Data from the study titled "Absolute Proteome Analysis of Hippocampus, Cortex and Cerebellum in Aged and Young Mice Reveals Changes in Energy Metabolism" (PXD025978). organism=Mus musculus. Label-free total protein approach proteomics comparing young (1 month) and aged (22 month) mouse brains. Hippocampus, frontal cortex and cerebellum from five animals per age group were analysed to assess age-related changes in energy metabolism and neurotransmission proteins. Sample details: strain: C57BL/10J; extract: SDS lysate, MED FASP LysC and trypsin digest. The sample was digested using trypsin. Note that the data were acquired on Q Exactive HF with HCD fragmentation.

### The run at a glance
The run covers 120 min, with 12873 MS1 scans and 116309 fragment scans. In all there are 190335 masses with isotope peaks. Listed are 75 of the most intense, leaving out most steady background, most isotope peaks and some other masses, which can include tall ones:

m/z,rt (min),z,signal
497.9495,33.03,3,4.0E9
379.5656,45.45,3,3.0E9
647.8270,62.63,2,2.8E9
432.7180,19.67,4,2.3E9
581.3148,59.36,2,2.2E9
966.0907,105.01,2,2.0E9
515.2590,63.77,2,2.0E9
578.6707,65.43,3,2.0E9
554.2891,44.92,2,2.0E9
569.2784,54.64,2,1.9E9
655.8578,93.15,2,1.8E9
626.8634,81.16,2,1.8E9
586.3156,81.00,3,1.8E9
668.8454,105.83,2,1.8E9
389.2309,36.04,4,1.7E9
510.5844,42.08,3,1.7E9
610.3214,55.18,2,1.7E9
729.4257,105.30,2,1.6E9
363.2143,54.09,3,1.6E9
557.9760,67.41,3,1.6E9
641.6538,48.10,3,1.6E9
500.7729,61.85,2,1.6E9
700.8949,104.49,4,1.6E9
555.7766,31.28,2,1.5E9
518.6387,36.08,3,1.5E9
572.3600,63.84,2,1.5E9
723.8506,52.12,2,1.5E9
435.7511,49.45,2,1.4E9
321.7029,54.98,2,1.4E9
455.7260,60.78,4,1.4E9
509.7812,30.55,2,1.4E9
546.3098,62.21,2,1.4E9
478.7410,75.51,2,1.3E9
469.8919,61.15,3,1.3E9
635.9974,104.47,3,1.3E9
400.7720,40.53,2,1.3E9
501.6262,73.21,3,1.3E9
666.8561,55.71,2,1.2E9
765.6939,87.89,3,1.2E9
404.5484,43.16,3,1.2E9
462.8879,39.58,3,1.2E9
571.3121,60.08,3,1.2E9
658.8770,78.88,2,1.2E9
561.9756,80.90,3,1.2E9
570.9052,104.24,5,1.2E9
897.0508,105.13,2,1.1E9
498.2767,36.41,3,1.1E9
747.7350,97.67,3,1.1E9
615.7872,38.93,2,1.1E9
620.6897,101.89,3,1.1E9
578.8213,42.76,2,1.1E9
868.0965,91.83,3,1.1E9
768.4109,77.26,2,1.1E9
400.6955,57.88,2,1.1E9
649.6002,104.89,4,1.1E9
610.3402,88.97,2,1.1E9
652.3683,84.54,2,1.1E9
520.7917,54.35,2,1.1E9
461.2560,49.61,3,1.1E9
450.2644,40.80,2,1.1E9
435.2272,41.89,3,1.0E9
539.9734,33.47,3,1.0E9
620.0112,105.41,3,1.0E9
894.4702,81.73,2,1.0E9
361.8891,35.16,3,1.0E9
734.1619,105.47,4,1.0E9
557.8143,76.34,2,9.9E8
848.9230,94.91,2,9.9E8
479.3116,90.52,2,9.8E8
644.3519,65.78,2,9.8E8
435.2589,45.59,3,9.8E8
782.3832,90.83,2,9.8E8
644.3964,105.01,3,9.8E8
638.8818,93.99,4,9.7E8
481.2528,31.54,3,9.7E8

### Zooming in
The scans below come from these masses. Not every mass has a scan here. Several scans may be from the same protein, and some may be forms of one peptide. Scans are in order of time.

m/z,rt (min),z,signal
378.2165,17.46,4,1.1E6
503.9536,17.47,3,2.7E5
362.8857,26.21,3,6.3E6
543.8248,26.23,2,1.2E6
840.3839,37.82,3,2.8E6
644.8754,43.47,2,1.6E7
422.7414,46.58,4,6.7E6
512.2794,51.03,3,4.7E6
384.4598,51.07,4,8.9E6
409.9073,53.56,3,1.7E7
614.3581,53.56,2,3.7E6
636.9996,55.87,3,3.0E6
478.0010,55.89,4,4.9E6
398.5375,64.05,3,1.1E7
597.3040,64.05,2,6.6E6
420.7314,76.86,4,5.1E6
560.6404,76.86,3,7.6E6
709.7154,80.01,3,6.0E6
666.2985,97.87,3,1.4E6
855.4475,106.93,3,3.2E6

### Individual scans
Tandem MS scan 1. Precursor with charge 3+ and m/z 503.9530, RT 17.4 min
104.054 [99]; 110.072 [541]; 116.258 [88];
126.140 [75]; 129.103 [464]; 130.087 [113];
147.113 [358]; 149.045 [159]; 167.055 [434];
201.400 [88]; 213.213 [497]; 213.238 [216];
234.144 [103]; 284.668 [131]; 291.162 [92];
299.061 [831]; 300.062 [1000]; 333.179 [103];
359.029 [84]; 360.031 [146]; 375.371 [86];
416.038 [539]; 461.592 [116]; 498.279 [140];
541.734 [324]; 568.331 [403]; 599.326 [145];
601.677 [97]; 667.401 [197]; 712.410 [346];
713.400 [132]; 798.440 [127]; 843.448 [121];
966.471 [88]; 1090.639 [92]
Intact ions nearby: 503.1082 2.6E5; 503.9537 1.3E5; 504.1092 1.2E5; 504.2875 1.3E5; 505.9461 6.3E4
Match: RQVQSLMVHQRK
Conf.: probable, 90%
Matched peaks: 104.05 -> immonium M | 110.07 -> immonium H | 129.10 -> y1-H2O | 130.09 -> y1-NH3 | 147.11 -> y1 | 284.67 -> y4(2+) | 291.16 -> b5-H2O(2+) | 498.28 -> parent-NH3(3+) | 568.33 -> y4 | 599.33 -> b5 | 667.40 -> y5 | 712.41 -> b6 | 798.44 -> y6 | 843.45 -> b7

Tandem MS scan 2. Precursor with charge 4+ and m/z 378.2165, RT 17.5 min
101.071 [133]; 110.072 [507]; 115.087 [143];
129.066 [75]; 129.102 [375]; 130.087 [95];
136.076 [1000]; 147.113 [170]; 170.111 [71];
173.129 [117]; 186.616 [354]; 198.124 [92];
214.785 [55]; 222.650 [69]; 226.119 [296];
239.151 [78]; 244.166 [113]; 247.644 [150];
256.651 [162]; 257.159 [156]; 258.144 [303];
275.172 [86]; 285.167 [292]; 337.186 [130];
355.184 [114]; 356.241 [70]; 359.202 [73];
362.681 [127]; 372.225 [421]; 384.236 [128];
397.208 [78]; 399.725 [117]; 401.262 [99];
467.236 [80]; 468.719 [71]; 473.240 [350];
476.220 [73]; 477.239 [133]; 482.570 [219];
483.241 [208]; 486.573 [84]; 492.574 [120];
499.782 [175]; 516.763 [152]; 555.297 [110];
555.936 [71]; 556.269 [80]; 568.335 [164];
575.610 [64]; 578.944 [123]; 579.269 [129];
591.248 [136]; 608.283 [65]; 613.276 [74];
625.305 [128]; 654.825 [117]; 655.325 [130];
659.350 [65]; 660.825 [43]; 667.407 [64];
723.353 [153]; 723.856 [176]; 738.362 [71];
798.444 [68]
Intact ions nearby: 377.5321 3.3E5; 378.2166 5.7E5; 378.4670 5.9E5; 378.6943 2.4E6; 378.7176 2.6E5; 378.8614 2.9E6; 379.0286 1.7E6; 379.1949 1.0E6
The same neutral mass as scan 1, at another charge and at about the same time. The peaks in common include that scan's y1, y4, y5 and y6.
Match: RQVQSLMVHQRK
Conf.: confident, 98%
Matched peaks: 101.07 -> immonium Q | 110.07 -> immonium H | 129.10 -> y1-H2O | 130.09 -> y1-NH3 | 147.11 -> y1 | 247.64 -> b4-H2O(2+) | 256.65 -> b4(2+) | 285.17 -> b2 | 356.24 -> a3 | 384.24 -> b3 | 399.73 -> y6(2+) | 499.78 -> y8(2+) | 555.30 -> y9-NH3(2+) | 568.34 -> y4 | 667.41 -> y5 | 798.44 -> y6

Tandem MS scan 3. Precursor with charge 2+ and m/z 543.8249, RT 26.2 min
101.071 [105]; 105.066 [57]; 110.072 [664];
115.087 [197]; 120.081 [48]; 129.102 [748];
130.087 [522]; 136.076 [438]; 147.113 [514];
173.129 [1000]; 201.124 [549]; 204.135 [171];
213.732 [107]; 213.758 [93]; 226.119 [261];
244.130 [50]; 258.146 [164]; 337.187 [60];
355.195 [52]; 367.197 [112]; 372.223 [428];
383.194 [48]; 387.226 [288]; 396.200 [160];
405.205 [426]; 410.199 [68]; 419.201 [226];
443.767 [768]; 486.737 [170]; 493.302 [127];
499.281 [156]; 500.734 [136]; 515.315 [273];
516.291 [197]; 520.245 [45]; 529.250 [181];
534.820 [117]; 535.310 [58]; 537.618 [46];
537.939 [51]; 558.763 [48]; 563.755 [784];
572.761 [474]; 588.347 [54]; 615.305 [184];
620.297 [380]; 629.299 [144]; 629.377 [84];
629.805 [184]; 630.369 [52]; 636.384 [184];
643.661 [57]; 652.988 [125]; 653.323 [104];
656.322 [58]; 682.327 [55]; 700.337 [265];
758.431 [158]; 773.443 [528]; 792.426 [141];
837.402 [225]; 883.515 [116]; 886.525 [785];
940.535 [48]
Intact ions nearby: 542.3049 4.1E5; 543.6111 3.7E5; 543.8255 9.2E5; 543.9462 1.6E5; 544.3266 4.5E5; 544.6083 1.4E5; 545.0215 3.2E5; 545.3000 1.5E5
Match: TVLHRIYGK
Conf.: confident, 99%
Matched peaks: 110.07 -> immonium H | 129.10 -> y1-H2O | 130.09 -> y1-NH3 | 136.08 -> immonium Y | 147.11 -> y1 | 173.13 -> a2 | 201.12 -> b2 | 204.14 -> y2 | 367.20 -> y3 | 387.23 -> y6(2+) | 443.77 -> y7(2+) | 493.30 -> y8(2+) | 534.82 -> parent-H2O(2+) | 535.31 -> parent-NH3(2+) | 636.38 -> y5 | 773.44 -> y6 | 883.52 -> b7 | 886.53 -> y7 | 940.54 -> b8

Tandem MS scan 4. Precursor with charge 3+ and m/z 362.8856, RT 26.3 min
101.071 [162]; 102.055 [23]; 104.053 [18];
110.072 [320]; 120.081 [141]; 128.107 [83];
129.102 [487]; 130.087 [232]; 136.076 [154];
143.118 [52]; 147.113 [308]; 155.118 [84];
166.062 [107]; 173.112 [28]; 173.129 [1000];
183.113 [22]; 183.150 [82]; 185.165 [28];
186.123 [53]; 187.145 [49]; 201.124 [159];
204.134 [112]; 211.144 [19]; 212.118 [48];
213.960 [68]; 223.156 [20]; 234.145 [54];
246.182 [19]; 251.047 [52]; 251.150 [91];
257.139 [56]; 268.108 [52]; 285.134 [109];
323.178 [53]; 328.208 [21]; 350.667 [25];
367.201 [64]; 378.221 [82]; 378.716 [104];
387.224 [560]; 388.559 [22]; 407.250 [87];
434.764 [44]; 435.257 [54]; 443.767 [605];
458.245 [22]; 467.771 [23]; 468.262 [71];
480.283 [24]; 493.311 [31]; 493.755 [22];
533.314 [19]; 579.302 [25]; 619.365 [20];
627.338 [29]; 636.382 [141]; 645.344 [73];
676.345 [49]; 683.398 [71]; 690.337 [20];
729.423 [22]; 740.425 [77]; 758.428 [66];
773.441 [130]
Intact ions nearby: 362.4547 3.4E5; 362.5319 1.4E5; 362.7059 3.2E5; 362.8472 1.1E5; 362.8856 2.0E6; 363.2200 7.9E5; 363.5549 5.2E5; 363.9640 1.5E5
The same neutral mass as scan 3, in a different charge state and at about the same time. The peaks in common include scan 3's b2, y1, y2, y3, y5, y6, y6(2+) and y7(2+).
Match: TVLHRIYGK
Conf.: confident, 99%
Matched peaks: 110.07 -> immonium H | 129.10 -> y1-H2O | 130.09 -> y1-NH3 | 136.08 -> immonium Y | 147.11 -> y1 | 173.13 -> a2 | 183.11 -> b2-H2O | 186.12 -> y2-H2O | 201.12 -> b2 | 204.13 -> y2 | 223.16 -> int(LH-CO) | 251.15 -> int(LH) | 367.20 -> y3 | 378.72 -> y6-NH3(2+) | 387.22 -> y6(2+) | 407.25 -> int(LHR) | 435.26 -> y7-NH3(2+) | 443.77 -> y7(2+) | 480.28 -> y4 | 636.38 -> y5 | 773.44 -> y6

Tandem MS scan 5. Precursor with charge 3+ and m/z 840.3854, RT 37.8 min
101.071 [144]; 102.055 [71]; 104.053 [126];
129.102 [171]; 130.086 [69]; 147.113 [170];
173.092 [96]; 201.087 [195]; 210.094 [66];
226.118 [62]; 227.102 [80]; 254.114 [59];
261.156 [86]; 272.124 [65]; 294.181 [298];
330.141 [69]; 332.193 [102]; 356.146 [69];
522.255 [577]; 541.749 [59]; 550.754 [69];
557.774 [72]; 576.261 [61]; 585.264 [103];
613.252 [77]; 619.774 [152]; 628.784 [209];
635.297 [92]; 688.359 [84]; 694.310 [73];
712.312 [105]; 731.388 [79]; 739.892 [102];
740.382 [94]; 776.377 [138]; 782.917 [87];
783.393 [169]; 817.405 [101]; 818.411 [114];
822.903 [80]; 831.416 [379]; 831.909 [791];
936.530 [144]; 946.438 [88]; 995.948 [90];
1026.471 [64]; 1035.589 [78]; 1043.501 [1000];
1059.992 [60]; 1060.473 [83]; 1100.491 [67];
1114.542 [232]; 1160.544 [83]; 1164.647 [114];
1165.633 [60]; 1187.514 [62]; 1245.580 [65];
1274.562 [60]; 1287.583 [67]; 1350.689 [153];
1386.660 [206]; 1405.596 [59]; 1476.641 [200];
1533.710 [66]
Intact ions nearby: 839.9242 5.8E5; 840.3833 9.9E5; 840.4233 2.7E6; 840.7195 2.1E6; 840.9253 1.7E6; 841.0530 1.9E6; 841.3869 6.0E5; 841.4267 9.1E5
Match: EAAEQAERSQSSMAPEEEQVANK
Conf.: confident, 99%
Matched peaks: 101.07 -> immonium Q | 102.06 -> a1 | 104.05 -> immonium M | 129.10 -> y1-H2O | 130.09 -> y1-NH3 | 147.11 -> y1 | 173.09 -> a2 | 201.09 -> b2 | 227.10 -> int(PE) | 254.11 -> b3-H2O | 261.16 -> y2 | 272.12 -> b3 | 332.19 -> y3 | 356.15 -> int(PEE) | 522.26 -> y9(2+) | 541.75 -> b10-H2O(2+) | 550.75 -> b10(2+) | 557.77 -> y10(2+) | 585.26 -> b11-H2O(2+) | 628.78 -> b12-H2O(2+) | 688.36 -> y6 | 712.31 -> int(PEEEQV) | 817.41 -> y7 | 946.44 -> y8 | 1026.47 -> y9-NH3 | 1043.50 -> y9 | 1059.99 -> y19(2+) | 1100.49 -> b10 | 1114.54 -> y10 | 1245.58 -> y11 | 1274.56 -> b12 | 1405.60 -> b13 | 1476.64 -> b14

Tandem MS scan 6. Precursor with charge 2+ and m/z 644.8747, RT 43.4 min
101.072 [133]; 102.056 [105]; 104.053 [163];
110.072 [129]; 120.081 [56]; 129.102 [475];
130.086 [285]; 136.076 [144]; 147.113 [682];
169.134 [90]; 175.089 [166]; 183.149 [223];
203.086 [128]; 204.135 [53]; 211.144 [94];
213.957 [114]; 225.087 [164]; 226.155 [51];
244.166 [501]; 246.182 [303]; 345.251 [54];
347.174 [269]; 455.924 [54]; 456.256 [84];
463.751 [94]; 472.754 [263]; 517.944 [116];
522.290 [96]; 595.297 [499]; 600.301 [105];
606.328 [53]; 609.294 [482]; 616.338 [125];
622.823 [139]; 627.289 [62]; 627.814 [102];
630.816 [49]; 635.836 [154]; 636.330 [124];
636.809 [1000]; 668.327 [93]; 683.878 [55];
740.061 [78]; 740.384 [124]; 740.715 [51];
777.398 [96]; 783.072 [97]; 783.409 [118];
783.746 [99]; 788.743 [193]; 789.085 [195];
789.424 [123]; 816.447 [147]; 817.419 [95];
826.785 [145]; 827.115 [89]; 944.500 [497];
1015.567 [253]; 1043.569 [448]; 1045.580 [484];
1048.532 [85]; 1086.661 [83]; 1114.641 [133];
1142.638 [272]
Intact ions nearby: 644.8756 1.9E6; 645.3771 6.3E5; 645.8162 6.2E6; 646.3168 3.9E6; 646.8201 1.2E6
Match: MASATRVVQVVK
Conf.: likely, 70%
Matched peaks: 101.07 -> immonium Q | 104.05 -> immonium M | 129.10 -> y1-H2O | 130.09 -> y1-NH3 | 147.11 -> y1 | 175.09 -> a2 | 203.09 -> b2 | 246.18 -> y2 | 345.25 -> y3 | 463.75 -> b9-H2O(2+) | 472.75 -> b9(2+) | 522.29 -> b10(2+) | 816.45 -> b8 | 944.50 -> b9 | 1043.57 -> b10 | 1086.66 -> y10 | 1114.64 -> a11 | 1142.64 -> b11

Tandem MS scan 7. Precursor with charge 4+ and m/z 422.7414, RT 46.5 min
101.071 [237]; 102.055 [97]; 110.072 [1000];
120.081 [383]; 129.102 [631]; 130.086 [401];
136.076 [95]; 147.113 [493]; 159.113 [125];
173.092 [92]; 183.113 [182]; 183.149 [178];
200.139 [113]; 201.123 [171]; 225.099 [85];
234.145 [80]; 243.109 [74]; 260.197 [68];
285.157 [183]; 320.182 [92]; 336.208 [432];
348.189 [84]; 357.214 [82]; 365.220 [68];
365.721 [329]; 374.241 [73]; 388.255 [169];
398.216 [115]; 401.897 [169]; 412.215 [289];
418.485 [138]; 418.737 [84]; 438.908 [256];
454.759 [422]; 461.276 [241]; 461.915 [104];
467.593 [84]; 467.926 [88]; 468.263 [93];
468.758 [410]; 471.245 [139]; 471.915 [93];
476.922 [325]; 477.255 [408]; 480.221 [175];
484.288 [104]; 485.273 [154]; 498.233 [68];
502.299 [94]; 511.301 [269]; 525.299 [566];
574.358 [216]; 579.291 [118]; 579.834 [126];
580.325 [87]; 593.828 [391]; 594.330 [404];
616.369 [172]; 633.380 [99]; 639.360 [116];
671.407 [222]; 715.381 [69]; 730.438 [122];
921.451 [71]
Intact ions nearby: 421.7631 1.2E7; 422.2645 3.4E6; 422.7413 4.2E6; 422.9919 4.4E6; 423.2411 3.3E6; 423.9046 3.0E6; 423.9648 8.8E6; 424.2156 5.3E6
Match: RYREFAILHQNLK
Conf.: confident, 99%
Matched peaks: 101.07 -> immonium Q | 102.06 -> immonium E | 110.07 -> immonium H | 120.08 -> immonium F | 129.10 -> y1-H2O | 130.09 -> y1-NH3 | 136.08 -> immonium Y | 147.11 -> y1 | 243.11 -> int(QN) | 260.20 -> y2 | 320.18 -> y5(2+) | 357.21 -> y3-NH3 | 374.24 -> y3 | 412.22 -> b6(2+) | 418.49 -> parent-NH3(4+) | 418.74 -> parent-NH3(4+) 13C | 438.91 -> b10(3+) | 468.76 -> b7(2+) | 476.92 -> b11(3+) | 477.26 -> b11(3+) 13C | 484.29 -> y4-H2O | 485.27 -> y4-NH3 | 502.30 -> y4 | 525.30 -> b8(2+) | 593.83 -> b9(2+) | 594.33 -> b9(2+) 13C | 639.36 -> y5

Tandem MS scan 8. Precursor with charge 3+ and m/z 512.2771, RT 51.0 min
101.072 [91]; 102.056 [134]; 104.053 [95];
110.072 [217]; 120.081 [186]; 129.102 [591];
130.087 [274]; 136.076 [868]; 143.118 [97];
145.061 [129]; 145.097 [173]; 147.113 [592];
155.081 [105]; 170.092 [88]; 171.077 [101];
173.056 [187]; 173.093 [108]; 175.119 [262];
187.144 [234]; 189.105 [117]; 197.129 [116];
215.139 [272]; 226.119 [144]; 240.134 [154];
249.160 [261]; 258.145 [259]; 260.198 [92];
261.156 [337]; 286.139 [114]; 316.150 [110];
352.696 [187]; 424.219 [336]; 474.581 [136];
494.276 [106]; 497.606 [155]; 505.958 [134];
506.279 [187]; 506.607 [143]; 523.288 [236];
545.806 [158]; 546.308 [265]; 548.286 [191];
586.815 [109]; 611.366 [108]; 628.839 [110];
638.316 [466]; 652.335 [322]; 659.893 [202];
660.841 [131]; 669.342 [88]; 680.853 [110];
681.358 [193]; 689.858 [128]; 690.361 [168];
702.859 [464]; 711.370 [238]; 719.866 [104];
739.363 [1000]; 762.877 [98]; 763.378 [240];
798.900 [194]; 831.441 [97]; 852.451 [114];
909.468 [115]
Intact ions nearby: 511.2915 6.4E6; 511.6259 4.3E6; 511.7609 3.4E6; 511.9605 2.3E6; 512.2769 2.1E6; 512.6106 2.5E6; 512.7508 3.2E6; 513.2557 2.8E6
Match: ITMTIRDRPFER
Conf.: confident, 99%
Matched peaks: 102.06 -> immonium E | 104.05 -> immonium M | 120.08 -> immonium F | 175.12 -> y1 | 187.14 -> a2 | 197.13 -> b2-H2O | 215.14 -> b2 | 226.12 -> y3(2+) | 352.70 -> y5(2+) | 474.58 -> y11(3+) | 494.28 -> b8(2+) | 506.28 -> parent-H2O(3+) | 506.61 -> parent-NH3(3+) | 548.29 -> y4 | 586.82 -> y9-NH3(2+) | 652.34 -> y10-NH3(2+) | 660.84 -> y10(2+) | 680.85 -> b11(2+) | 702.86 -> y11-NH3(2+) | 711.37 -> y11(2+) | 831.44 -> b7
Another precursor seems to contribute: DGLTDVYNK/2 at m/z 512.75, with 147.11 -> y1 | 173.06 -> b2 | 261.16 -> y2 | 286.14 -> b3 | 424.22 -> y3 | 523.29 -> y4 | 638.32 -> y5 | 739.36 -> y6 | 852.45 -> y7 | 909.47 -> y8

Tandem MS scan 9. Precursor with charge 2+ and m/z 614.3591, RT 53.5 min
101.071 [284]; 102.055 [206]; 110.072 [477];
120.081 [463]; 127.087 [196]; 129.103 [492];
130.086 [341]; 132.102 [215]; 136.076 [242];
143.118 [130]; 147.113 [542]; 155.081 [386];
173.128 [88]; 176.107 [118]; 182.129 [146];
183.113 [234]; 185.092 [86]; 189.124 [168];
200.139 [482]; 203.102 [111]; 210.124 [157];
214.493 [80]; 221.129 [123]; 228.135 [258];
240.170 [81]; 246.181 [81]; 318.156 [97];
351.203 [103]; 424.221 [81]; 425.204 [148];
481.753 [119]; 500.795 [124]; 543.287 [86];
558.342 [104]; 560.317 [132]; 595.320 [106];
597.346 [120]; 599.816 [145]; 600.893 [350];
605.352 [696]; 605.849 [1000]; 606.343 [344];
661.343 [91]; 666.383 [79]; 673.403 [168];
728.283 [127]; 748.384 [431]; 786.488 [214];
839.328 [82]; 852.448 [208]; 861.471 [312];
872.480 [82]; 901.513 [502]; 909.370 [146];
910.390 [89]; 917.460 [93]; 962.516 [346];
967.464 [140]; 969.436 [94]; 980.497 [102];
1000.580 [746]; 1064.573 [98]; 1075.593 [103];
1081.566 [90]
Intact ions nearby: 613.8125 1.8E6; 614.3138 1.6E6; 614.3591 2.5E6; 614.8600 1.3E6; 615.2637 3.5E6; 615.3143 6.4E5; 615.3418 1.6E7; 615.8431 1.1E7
Match: QVVDLIRAGEK
Conf.: confident, 99%
Matched peaks: 101.07 -> a1 | 102.06 -> immonium E | 129.10 -> y1-H2O | 130.09 -> y1-NH3 | 147.11 -> y1 | 200.14 -> a2 | 210.12 -> b2-H2O | 228.14 -> b2 | 424.22 -> b4-H2O | 425.20 -> b4-NH3 | 500.80 -> y9(2+) | 543.29 -> y5-NH3 | 560.32 -> y5 | 605.35 -> parent-H2O(2+) | 605.85 -> parent-NH3(2+) | 673.40 -> y6 | 786.49 -> y7 | 901.51 -> y8 | 1000.58 -> y9 | 1064.57 -> b10-NH3

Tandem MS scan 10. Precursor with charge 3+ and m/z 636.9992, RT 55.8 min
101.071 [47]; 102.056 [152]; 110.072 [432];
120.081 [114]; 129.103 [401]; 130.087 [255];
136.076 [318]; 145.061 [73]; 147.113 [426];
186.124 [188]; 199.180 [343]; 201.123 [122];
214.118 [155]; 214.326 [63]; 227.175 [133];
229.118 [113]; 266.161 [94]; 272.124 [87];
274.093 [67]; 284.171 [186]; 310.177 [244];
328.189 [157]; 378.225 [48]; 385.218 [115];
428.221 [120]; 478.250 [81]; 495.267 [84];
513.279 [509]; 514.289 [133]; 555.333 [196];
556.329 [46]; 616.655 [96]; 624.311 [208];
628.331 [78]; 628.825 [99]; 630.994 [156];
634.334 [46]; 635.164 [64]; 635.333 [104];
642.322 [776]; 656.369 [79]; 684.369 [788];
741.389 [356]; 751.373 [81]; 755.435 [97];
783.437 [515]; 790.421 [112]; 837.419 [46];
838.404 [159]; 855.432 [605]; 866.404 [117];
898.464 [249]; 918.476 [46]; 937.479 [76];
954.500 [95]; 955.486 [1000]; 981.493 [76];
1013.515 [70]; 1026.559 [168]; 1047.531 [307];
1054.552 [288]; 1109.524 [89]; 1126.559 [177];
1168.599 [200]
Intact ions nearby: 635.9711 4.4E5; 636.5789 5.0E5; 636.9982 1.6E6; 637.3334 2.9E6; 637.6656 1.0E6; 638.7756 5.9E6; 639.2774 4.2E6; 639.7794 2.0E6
Match: GDRILEVN(deam)GVNVEGATHK
Conf.: confident, 99%
Matched peaks: 102.06 -> immonium E | 110.07 -> immonium H | 129.10 -> y1-H2O | 130.09 -> y1-NH3 | 145.06 -> a2 | 147.11 -> y1 | 186.12 -> int(VN-CO) | 199.18 -> int(IL-CO) | 201.12 -> int(EV-CO) | 214.12 -> int(VN) | 227.18 -> int(IL) | 229.12 -> int(EV) | 266.16 -> y2-H2O | 272.12 -> int(VN(deam)G) | 284.17 -> y2 | 385.22 -> y3 | 428.22 -> y8(2+) | 478.25 -> b9(2+) | 495.27 -> y5-H2O | 513.28 -> y5 | 624.31 -> y6-H2O | 630.99 -> parent-H2O(3+) | 634.33 -> b12(2+) | 642.32 -> y6 | 684.37 -> b6 | 741.39 -> y7 | 783.44 -> b7 | 837.42 -> y8-H2O | 838.40 -> y8-NH3 | 855.43 -> y8 | 898.46 -> b8 | 937.48 -> b9-H2O | 954.50 -> y9 | 955.49 -> b9 | 1026.56 -> a10 | 1054.55 -> b10 | 1109.52 -> y11-NH3 | 1126.56 -> y11 | 1168.60 -> b11

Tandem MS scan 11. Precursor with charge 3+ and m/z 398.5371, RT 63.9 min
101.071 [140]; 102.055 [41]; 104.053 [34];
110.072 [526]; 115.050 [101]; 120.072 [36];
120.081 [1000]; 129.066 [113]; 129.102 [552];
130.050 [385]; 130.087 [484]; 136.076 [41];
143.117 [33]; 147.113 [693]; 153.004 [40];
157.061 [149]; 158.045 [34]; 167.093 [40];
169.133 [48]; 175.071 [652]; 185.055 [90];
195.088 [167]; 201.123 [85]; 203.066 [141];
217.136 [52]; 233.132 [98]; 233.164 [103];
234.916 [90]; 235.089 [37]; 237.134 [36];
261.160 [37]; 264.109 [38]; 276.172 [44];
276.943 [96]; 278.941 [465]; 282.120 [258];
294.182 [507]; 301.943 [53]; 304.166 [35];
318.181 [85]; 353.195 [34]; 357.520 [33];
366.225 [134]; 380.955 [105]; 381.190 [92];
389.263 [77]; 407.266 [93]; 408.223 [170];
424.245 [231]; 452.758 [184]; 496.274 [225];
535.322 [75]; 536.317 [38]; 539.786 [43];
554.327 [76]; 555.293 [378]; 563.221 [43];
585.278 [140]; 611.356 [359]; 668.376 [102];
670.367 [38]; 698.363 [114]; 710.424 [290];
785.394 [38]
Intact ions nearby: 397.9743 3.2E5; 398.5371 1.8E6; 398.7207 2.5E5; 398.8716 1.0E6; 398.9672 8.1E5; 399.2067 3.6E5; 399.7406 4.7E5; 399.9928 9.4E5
Match: DSSGHVGFIFK
Conf.: confident, 99%
Matched peaks: 110.07 -> immonium H | 120.08 -> immonium F | 129.10 -> y1-H2O | 130.09 -> y1-NH3 | 147.11 -> y1 | 167.09 -> int(GH-CO) | 175.07 -> a2 | 185.06 -> b2-H2O | 195.09 -> int(GH) | 203.07 -> b2 | 233.16 -> int(FI-CO) | 237.13 -> int(HV) | 261.16 -> int(FI) | 264.11 -> int(SGH-H2O) | 276.17 -> y2-H2O | 282.12 -> int(SGH) | 294.18 -> y2 | 304.17 -> int(VGF) | 318.18 -> int(GFI) | 381.19 -> int(SGHV) | 407.27 -> y3 | 424.25 -> y7(2+) | 452.76 -> y8(2+) | 496.27 -> y9(2+) | 539.79 -> y10(2+) | 611.36 -> y5 | 710.42 -> y6

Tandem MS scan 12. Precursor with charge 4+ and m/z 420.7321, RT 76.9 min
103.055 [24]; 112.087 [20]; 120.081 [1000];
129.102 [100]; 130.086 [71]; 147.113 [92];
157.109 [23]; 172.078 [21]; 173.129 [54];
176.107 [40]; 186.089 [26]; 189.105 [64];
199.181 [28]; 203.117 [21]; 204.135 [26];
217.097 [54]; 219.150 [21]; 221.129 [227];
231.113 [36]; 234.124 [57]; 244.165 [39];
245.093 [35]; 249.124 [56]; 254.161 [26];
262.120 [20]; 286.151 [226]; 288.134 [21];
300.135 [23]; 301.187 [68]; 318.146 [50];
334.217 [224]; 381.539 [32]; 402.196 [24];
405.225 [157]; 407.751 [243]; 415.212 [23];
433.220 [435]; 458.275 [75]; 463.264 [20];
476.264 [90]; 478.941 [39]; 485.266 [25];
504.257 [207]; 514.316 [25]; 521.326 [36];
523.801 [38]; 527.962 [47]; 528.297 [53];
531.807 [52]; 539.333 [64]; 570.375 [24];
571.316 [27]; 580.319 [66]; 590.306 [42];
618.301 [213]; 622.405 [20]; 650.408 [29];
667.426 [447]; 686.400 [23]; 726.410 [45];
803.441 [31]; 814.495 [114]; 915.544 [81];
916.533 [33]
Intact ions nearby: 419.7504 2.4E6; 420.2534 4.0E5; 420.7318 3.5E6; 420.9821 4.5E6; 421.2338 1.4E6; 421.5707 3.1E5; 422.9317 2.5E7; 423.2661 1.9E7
Match: REFANFTFPRLPGK
Conf.: confident, 99%
Matched peaks: 112.09 -> immonium R-NH3 | 120.08 -> immonium F | 129.10 -> y1-H2O | 130.09 -> y1-NH3 | 147.11 -> y1 | 186.09 -> int(AN) | 204.14 -> y2 | 221.13 -> int(FT-CO) | 231.11 -> int(FT-H2O) | 234.12 -> int(NF-CO) | 249.12 -> int(FT) | 254.16 -> int(PR) | 262.12 -> int(NF) | 286.15 -> b2 | 301.19 -> y3 | 334.22 -> y6(2+) | 405.23 -> a3 | 407.75 -> y7(2+) | 415.21 -> b3-H2O | 433.22 -> b3 | 458.28 -> y8(2+) | 476.26 -> a4 | 504.26 -> b4 | 514.32 -> int(FPRL) | 531.81 -> y9(2+) | 570.38 -> y5 | 580.32 -> y10-NH3(2+) | 590.31 -> a5 | 618.30 -> b5 | 667.43 -> y6 | 814.50 -> y7 | 915.54 -> y8

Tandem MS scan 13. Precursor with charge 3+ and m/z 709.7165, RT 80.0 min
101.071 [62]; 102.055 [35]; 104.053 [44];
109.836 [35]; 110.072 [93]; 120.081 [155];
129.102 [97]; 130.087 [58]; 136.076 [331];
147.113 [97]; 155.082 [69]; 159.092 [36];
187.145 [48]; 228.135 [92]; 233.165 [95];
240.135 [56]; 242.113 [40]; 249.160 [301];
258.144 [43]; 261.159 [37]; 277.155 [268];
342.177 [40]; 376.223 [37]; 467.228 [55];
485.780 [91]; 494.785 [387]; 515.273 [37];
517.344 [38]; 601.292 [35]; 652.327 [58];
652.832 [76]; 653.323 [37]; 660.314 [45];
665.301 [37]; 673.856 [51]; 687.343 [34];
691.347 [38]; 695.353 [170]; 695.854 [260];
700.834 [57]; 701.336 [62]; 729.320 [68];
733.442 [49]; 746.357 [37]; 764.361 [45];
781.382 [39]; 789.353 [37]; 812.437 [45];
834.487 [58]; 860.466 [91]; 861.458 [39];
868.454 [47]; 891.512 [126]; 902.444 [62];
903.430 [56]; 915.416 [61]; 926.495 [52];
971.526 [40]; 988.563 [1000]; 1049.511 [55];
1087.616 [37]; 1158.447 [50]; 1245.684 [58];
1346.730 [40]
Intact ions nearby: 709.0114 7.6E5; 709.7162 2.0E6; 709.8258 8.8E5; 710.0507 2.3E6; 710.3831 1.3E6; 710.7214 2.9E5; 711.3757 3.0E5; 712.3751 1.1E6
Match: LYVQNYTSAVPGTCLTIRK
Conf.: confident, 99%
Matched peaks: 101.07 -> immonium Q | 129.10 -> y1-H2O | 130.09 -> y1-NH3 | 136.08 -> immonium Y | 147.11 -> y1 | 155.08 -> int(PG) | 228.14 -> int(VQ) | 240.14 -> int(SAV-H2O) | 249.16 -> a2 | 258.14 -> int(SAV) | 277.16 -> b2 | 342.18 -> int(VQN) | 376.22 -> b3 | 485.78 -> y9-H2O(2+) | 494.79 -> y9(2+) | 517.34 -> y4 | 601.29 -> b5-NH3 | 733.44 -> y6 | 764.36 -> b6-NH3 | 781.38 -> b6 | 812.44 -> y15(2+) | 834.49 -> y7 | 891.51 -> y8 | 971.53 -> y9-NH3 | 988.56 -> y9 | 1087.62 -> y10 | 1245.68 -> y12 | 1346.73 -> y13

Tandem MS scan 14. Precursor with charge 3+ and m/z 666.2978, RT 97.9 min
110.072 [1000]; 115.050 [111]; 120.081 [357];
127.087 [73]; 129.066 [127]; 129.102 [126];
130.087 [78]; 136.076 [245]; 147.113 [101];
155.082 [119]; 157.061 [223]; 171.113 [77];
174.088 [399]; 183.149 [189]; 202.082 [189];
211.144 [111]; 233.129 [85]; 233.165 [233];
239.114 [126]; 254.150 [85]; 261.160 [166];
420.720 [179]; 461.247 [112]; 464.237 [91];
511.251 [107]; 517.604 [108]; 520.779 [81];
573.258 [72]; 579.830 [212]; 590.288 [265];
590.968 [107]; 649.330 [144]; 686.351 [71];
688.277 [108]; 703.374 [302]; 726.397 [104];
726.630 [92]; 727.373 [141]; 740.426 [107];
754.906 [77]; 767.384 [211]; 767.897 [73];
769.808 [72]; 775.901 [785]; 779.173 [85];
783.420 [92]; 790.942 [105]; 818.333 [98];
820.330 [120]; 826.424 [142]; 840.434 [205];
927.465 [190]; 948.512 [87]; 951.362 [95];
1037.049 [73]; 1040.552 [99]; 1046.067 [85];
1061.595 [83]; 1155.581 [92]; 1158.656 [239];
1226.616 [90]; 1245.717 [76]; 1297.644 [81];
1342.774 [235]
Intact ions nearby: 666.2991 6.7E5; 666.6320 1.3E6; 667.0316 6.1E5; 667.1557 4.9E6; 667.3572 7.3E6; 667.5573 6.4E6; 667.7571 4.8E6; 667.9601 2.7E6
Match: IFTPYFNYMHECFER
Conf.: probable, 90%
Matched peaks: 110.07 -> immonium H | 120.08 -> immonium F | 136.08 -> immonium Y | 233.17 -> a2 | 261.16 -> b2 | 688.28 -> y10(2+) | 769.81 -> y11(2+) | 818.33 -> y12(2+) | 820.33 -> y6

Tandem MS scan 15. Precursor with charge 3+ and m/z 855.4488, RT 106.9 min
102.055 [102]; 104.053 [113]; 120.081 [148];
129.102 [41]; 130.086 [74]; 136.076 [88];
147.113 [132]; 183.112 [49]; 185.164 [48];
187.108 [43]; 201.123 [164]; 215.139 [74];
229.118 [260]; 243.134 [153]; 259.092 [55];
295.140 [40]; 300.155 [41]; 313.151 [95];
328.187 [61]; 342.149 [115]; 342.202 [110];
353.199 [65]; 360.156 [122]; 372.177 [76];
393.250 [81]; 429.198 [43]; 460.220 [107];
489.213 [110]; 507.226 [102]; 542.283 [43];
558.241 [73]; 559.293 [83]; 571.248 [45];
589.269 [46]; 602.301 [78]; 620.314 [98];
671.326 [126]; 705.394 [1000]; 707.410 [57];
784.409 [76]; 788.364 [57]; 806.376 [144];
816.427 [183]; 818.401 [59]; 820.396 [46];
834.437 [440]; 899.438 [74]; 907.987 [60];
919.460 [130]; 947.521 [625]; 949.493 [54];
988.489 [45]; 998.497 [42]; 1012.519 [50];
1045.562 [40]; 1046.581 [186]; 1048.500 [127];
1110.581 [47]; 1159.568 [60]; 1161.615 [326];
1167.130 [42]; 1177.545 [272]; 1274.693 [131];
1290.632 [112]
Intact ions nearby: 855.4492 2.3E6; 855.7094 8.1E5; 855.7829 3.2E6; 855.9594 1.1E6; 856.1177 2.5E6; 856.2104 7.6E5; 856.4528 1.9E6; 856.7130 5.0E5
Match: EVMFLGELEEILDVIEPSQFVK
Conf.: confident, 99%
Matched peaks: 102.06 -> a1 | 104.05 -> immonium M | 120.08 -> immonium F | 129.10 -> y1-H2O | 130.09 -> y1-NH3 | 147.11 -> y1 | 201.12 -> a2 | 215.14 -> int(EL-CO) | 229.12 -> b2 | 243.13 -> int(EL) | 259.09 -> int(EE) | 295.14 -> int(PSQ-H2O) | 300.16 -> int(LGE) | 313.15 -> int(PSQ) | 328.19 -> int(LDV) | 342.15 -> b3-H2O | 342.20 -> int(ILD) | 353.20 -> y6(2+) | 360.16 -> b3 | 372.18 -> int(ELE) | 393.25 -> y3 | 429.20 -> int(GELE) | 460.22 -> int(PSQF) | 489.21 -> b4-H2O | 507.23 -> b4 | 602.30 -> b5-H2O | 620.31 -> b5 | 705.39 -> y6 | 788.36 -> b7-H2O | 806.38 -> b7 | 816.43 -> y7-H2O | 834.44 -> y7 | 919.46 -> b8 | 947.52 -> y8 | 1046.58 -> y9 | 1048.50 -> b9 | 1161.62 -> y10 | 1177.55 -> b10 | 1274.69 -> y11 | 1290.63 -> b11

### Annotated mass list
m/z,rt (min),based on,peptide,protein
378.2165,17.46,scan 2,RQVQSLMVHQRK,Smarce1
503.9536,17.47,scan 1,RQVQSLMVHQRK,Smarce1
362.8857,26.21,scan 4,TVLHRIYGK,Ppp2r5e (or a close relative)
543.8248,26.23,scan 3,TVLHRIYGK,Ppp2r5e (or a close relative)
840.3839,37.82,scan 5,EAAEQAERSQSSMAPEEEQVANK,Smarce1
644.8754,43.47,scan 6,MASATRVVQVVK (uncertain),"Kgd4, if the peptide is right"
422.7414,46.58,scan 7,RYREFAILHQNLK,Snx27
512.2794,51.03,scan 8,ITMTIRDRPFER,Sdcbp
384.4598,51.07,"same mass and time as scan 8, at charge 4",ITMTIRDRPFER,Sdcbp
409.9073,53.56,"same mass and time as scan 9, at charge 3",QVVDLIRAGEK,Snx27
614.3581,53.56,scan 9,QVVDLIRAGEK,Snx27
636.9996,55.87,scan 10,GDRILEVN(deam)GVNVEGATHK,Snx27
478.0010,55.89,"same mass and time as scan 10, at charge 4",GDRILEVN(deam)GVNVEGATHK,Snx27
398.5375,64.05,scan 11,DSSGHVGFIFK,Sdcbp
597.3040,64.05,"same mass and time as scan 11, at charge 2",DSSGHVGFIFK,Sdcbp
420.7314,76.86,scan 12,REFANFTFPRLPGK,Snx27
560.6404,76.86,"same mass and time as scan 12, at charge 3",REFANFTFPRLPGK,Snx27
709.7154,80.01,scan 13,LYVQNYTSAVPGTCLTIRK,Snx27
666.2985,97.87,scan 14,IFTPYFNYMHECFER,Snx27
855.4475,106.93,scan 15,EVMFLGELEEILDVIEPSQFVK,Ppp2r5e

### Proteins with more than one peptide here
- Scans 1, 2 and 5: 2 peptides of SWI/SNF-related matrix-associated actin-dependent regulator of chromatin subfamily E member 1 (Smarce1, O54941). These scans cover residues 229-240 and 306-328 of its 411 residues.
- Scans 3, 4 and 15: 2 peptides of Serine/threonine-protein phosphatase 2A 56 kDa regulatory subunit epsilon isoform (Ppp2r5e, Q61151). These scans cover residues 201-209 and 318-339 of its 467 residues. 1 of the peptides could also come from a close relative.
- Scans 7, 9, 10, 12, 13 and 14: 6 peptides of Sorting nexin-27 (Snx27, Q3UHD6). These scans cover residues 96-124, 194-220, 339-357 and 500-514 of its 539 residues.
- Scans 8 and 11: 2 peptides of Syntenin-1 (Sdcbp, O08992). These scans cover residues 187-198 and 205-215 of its 299 residues.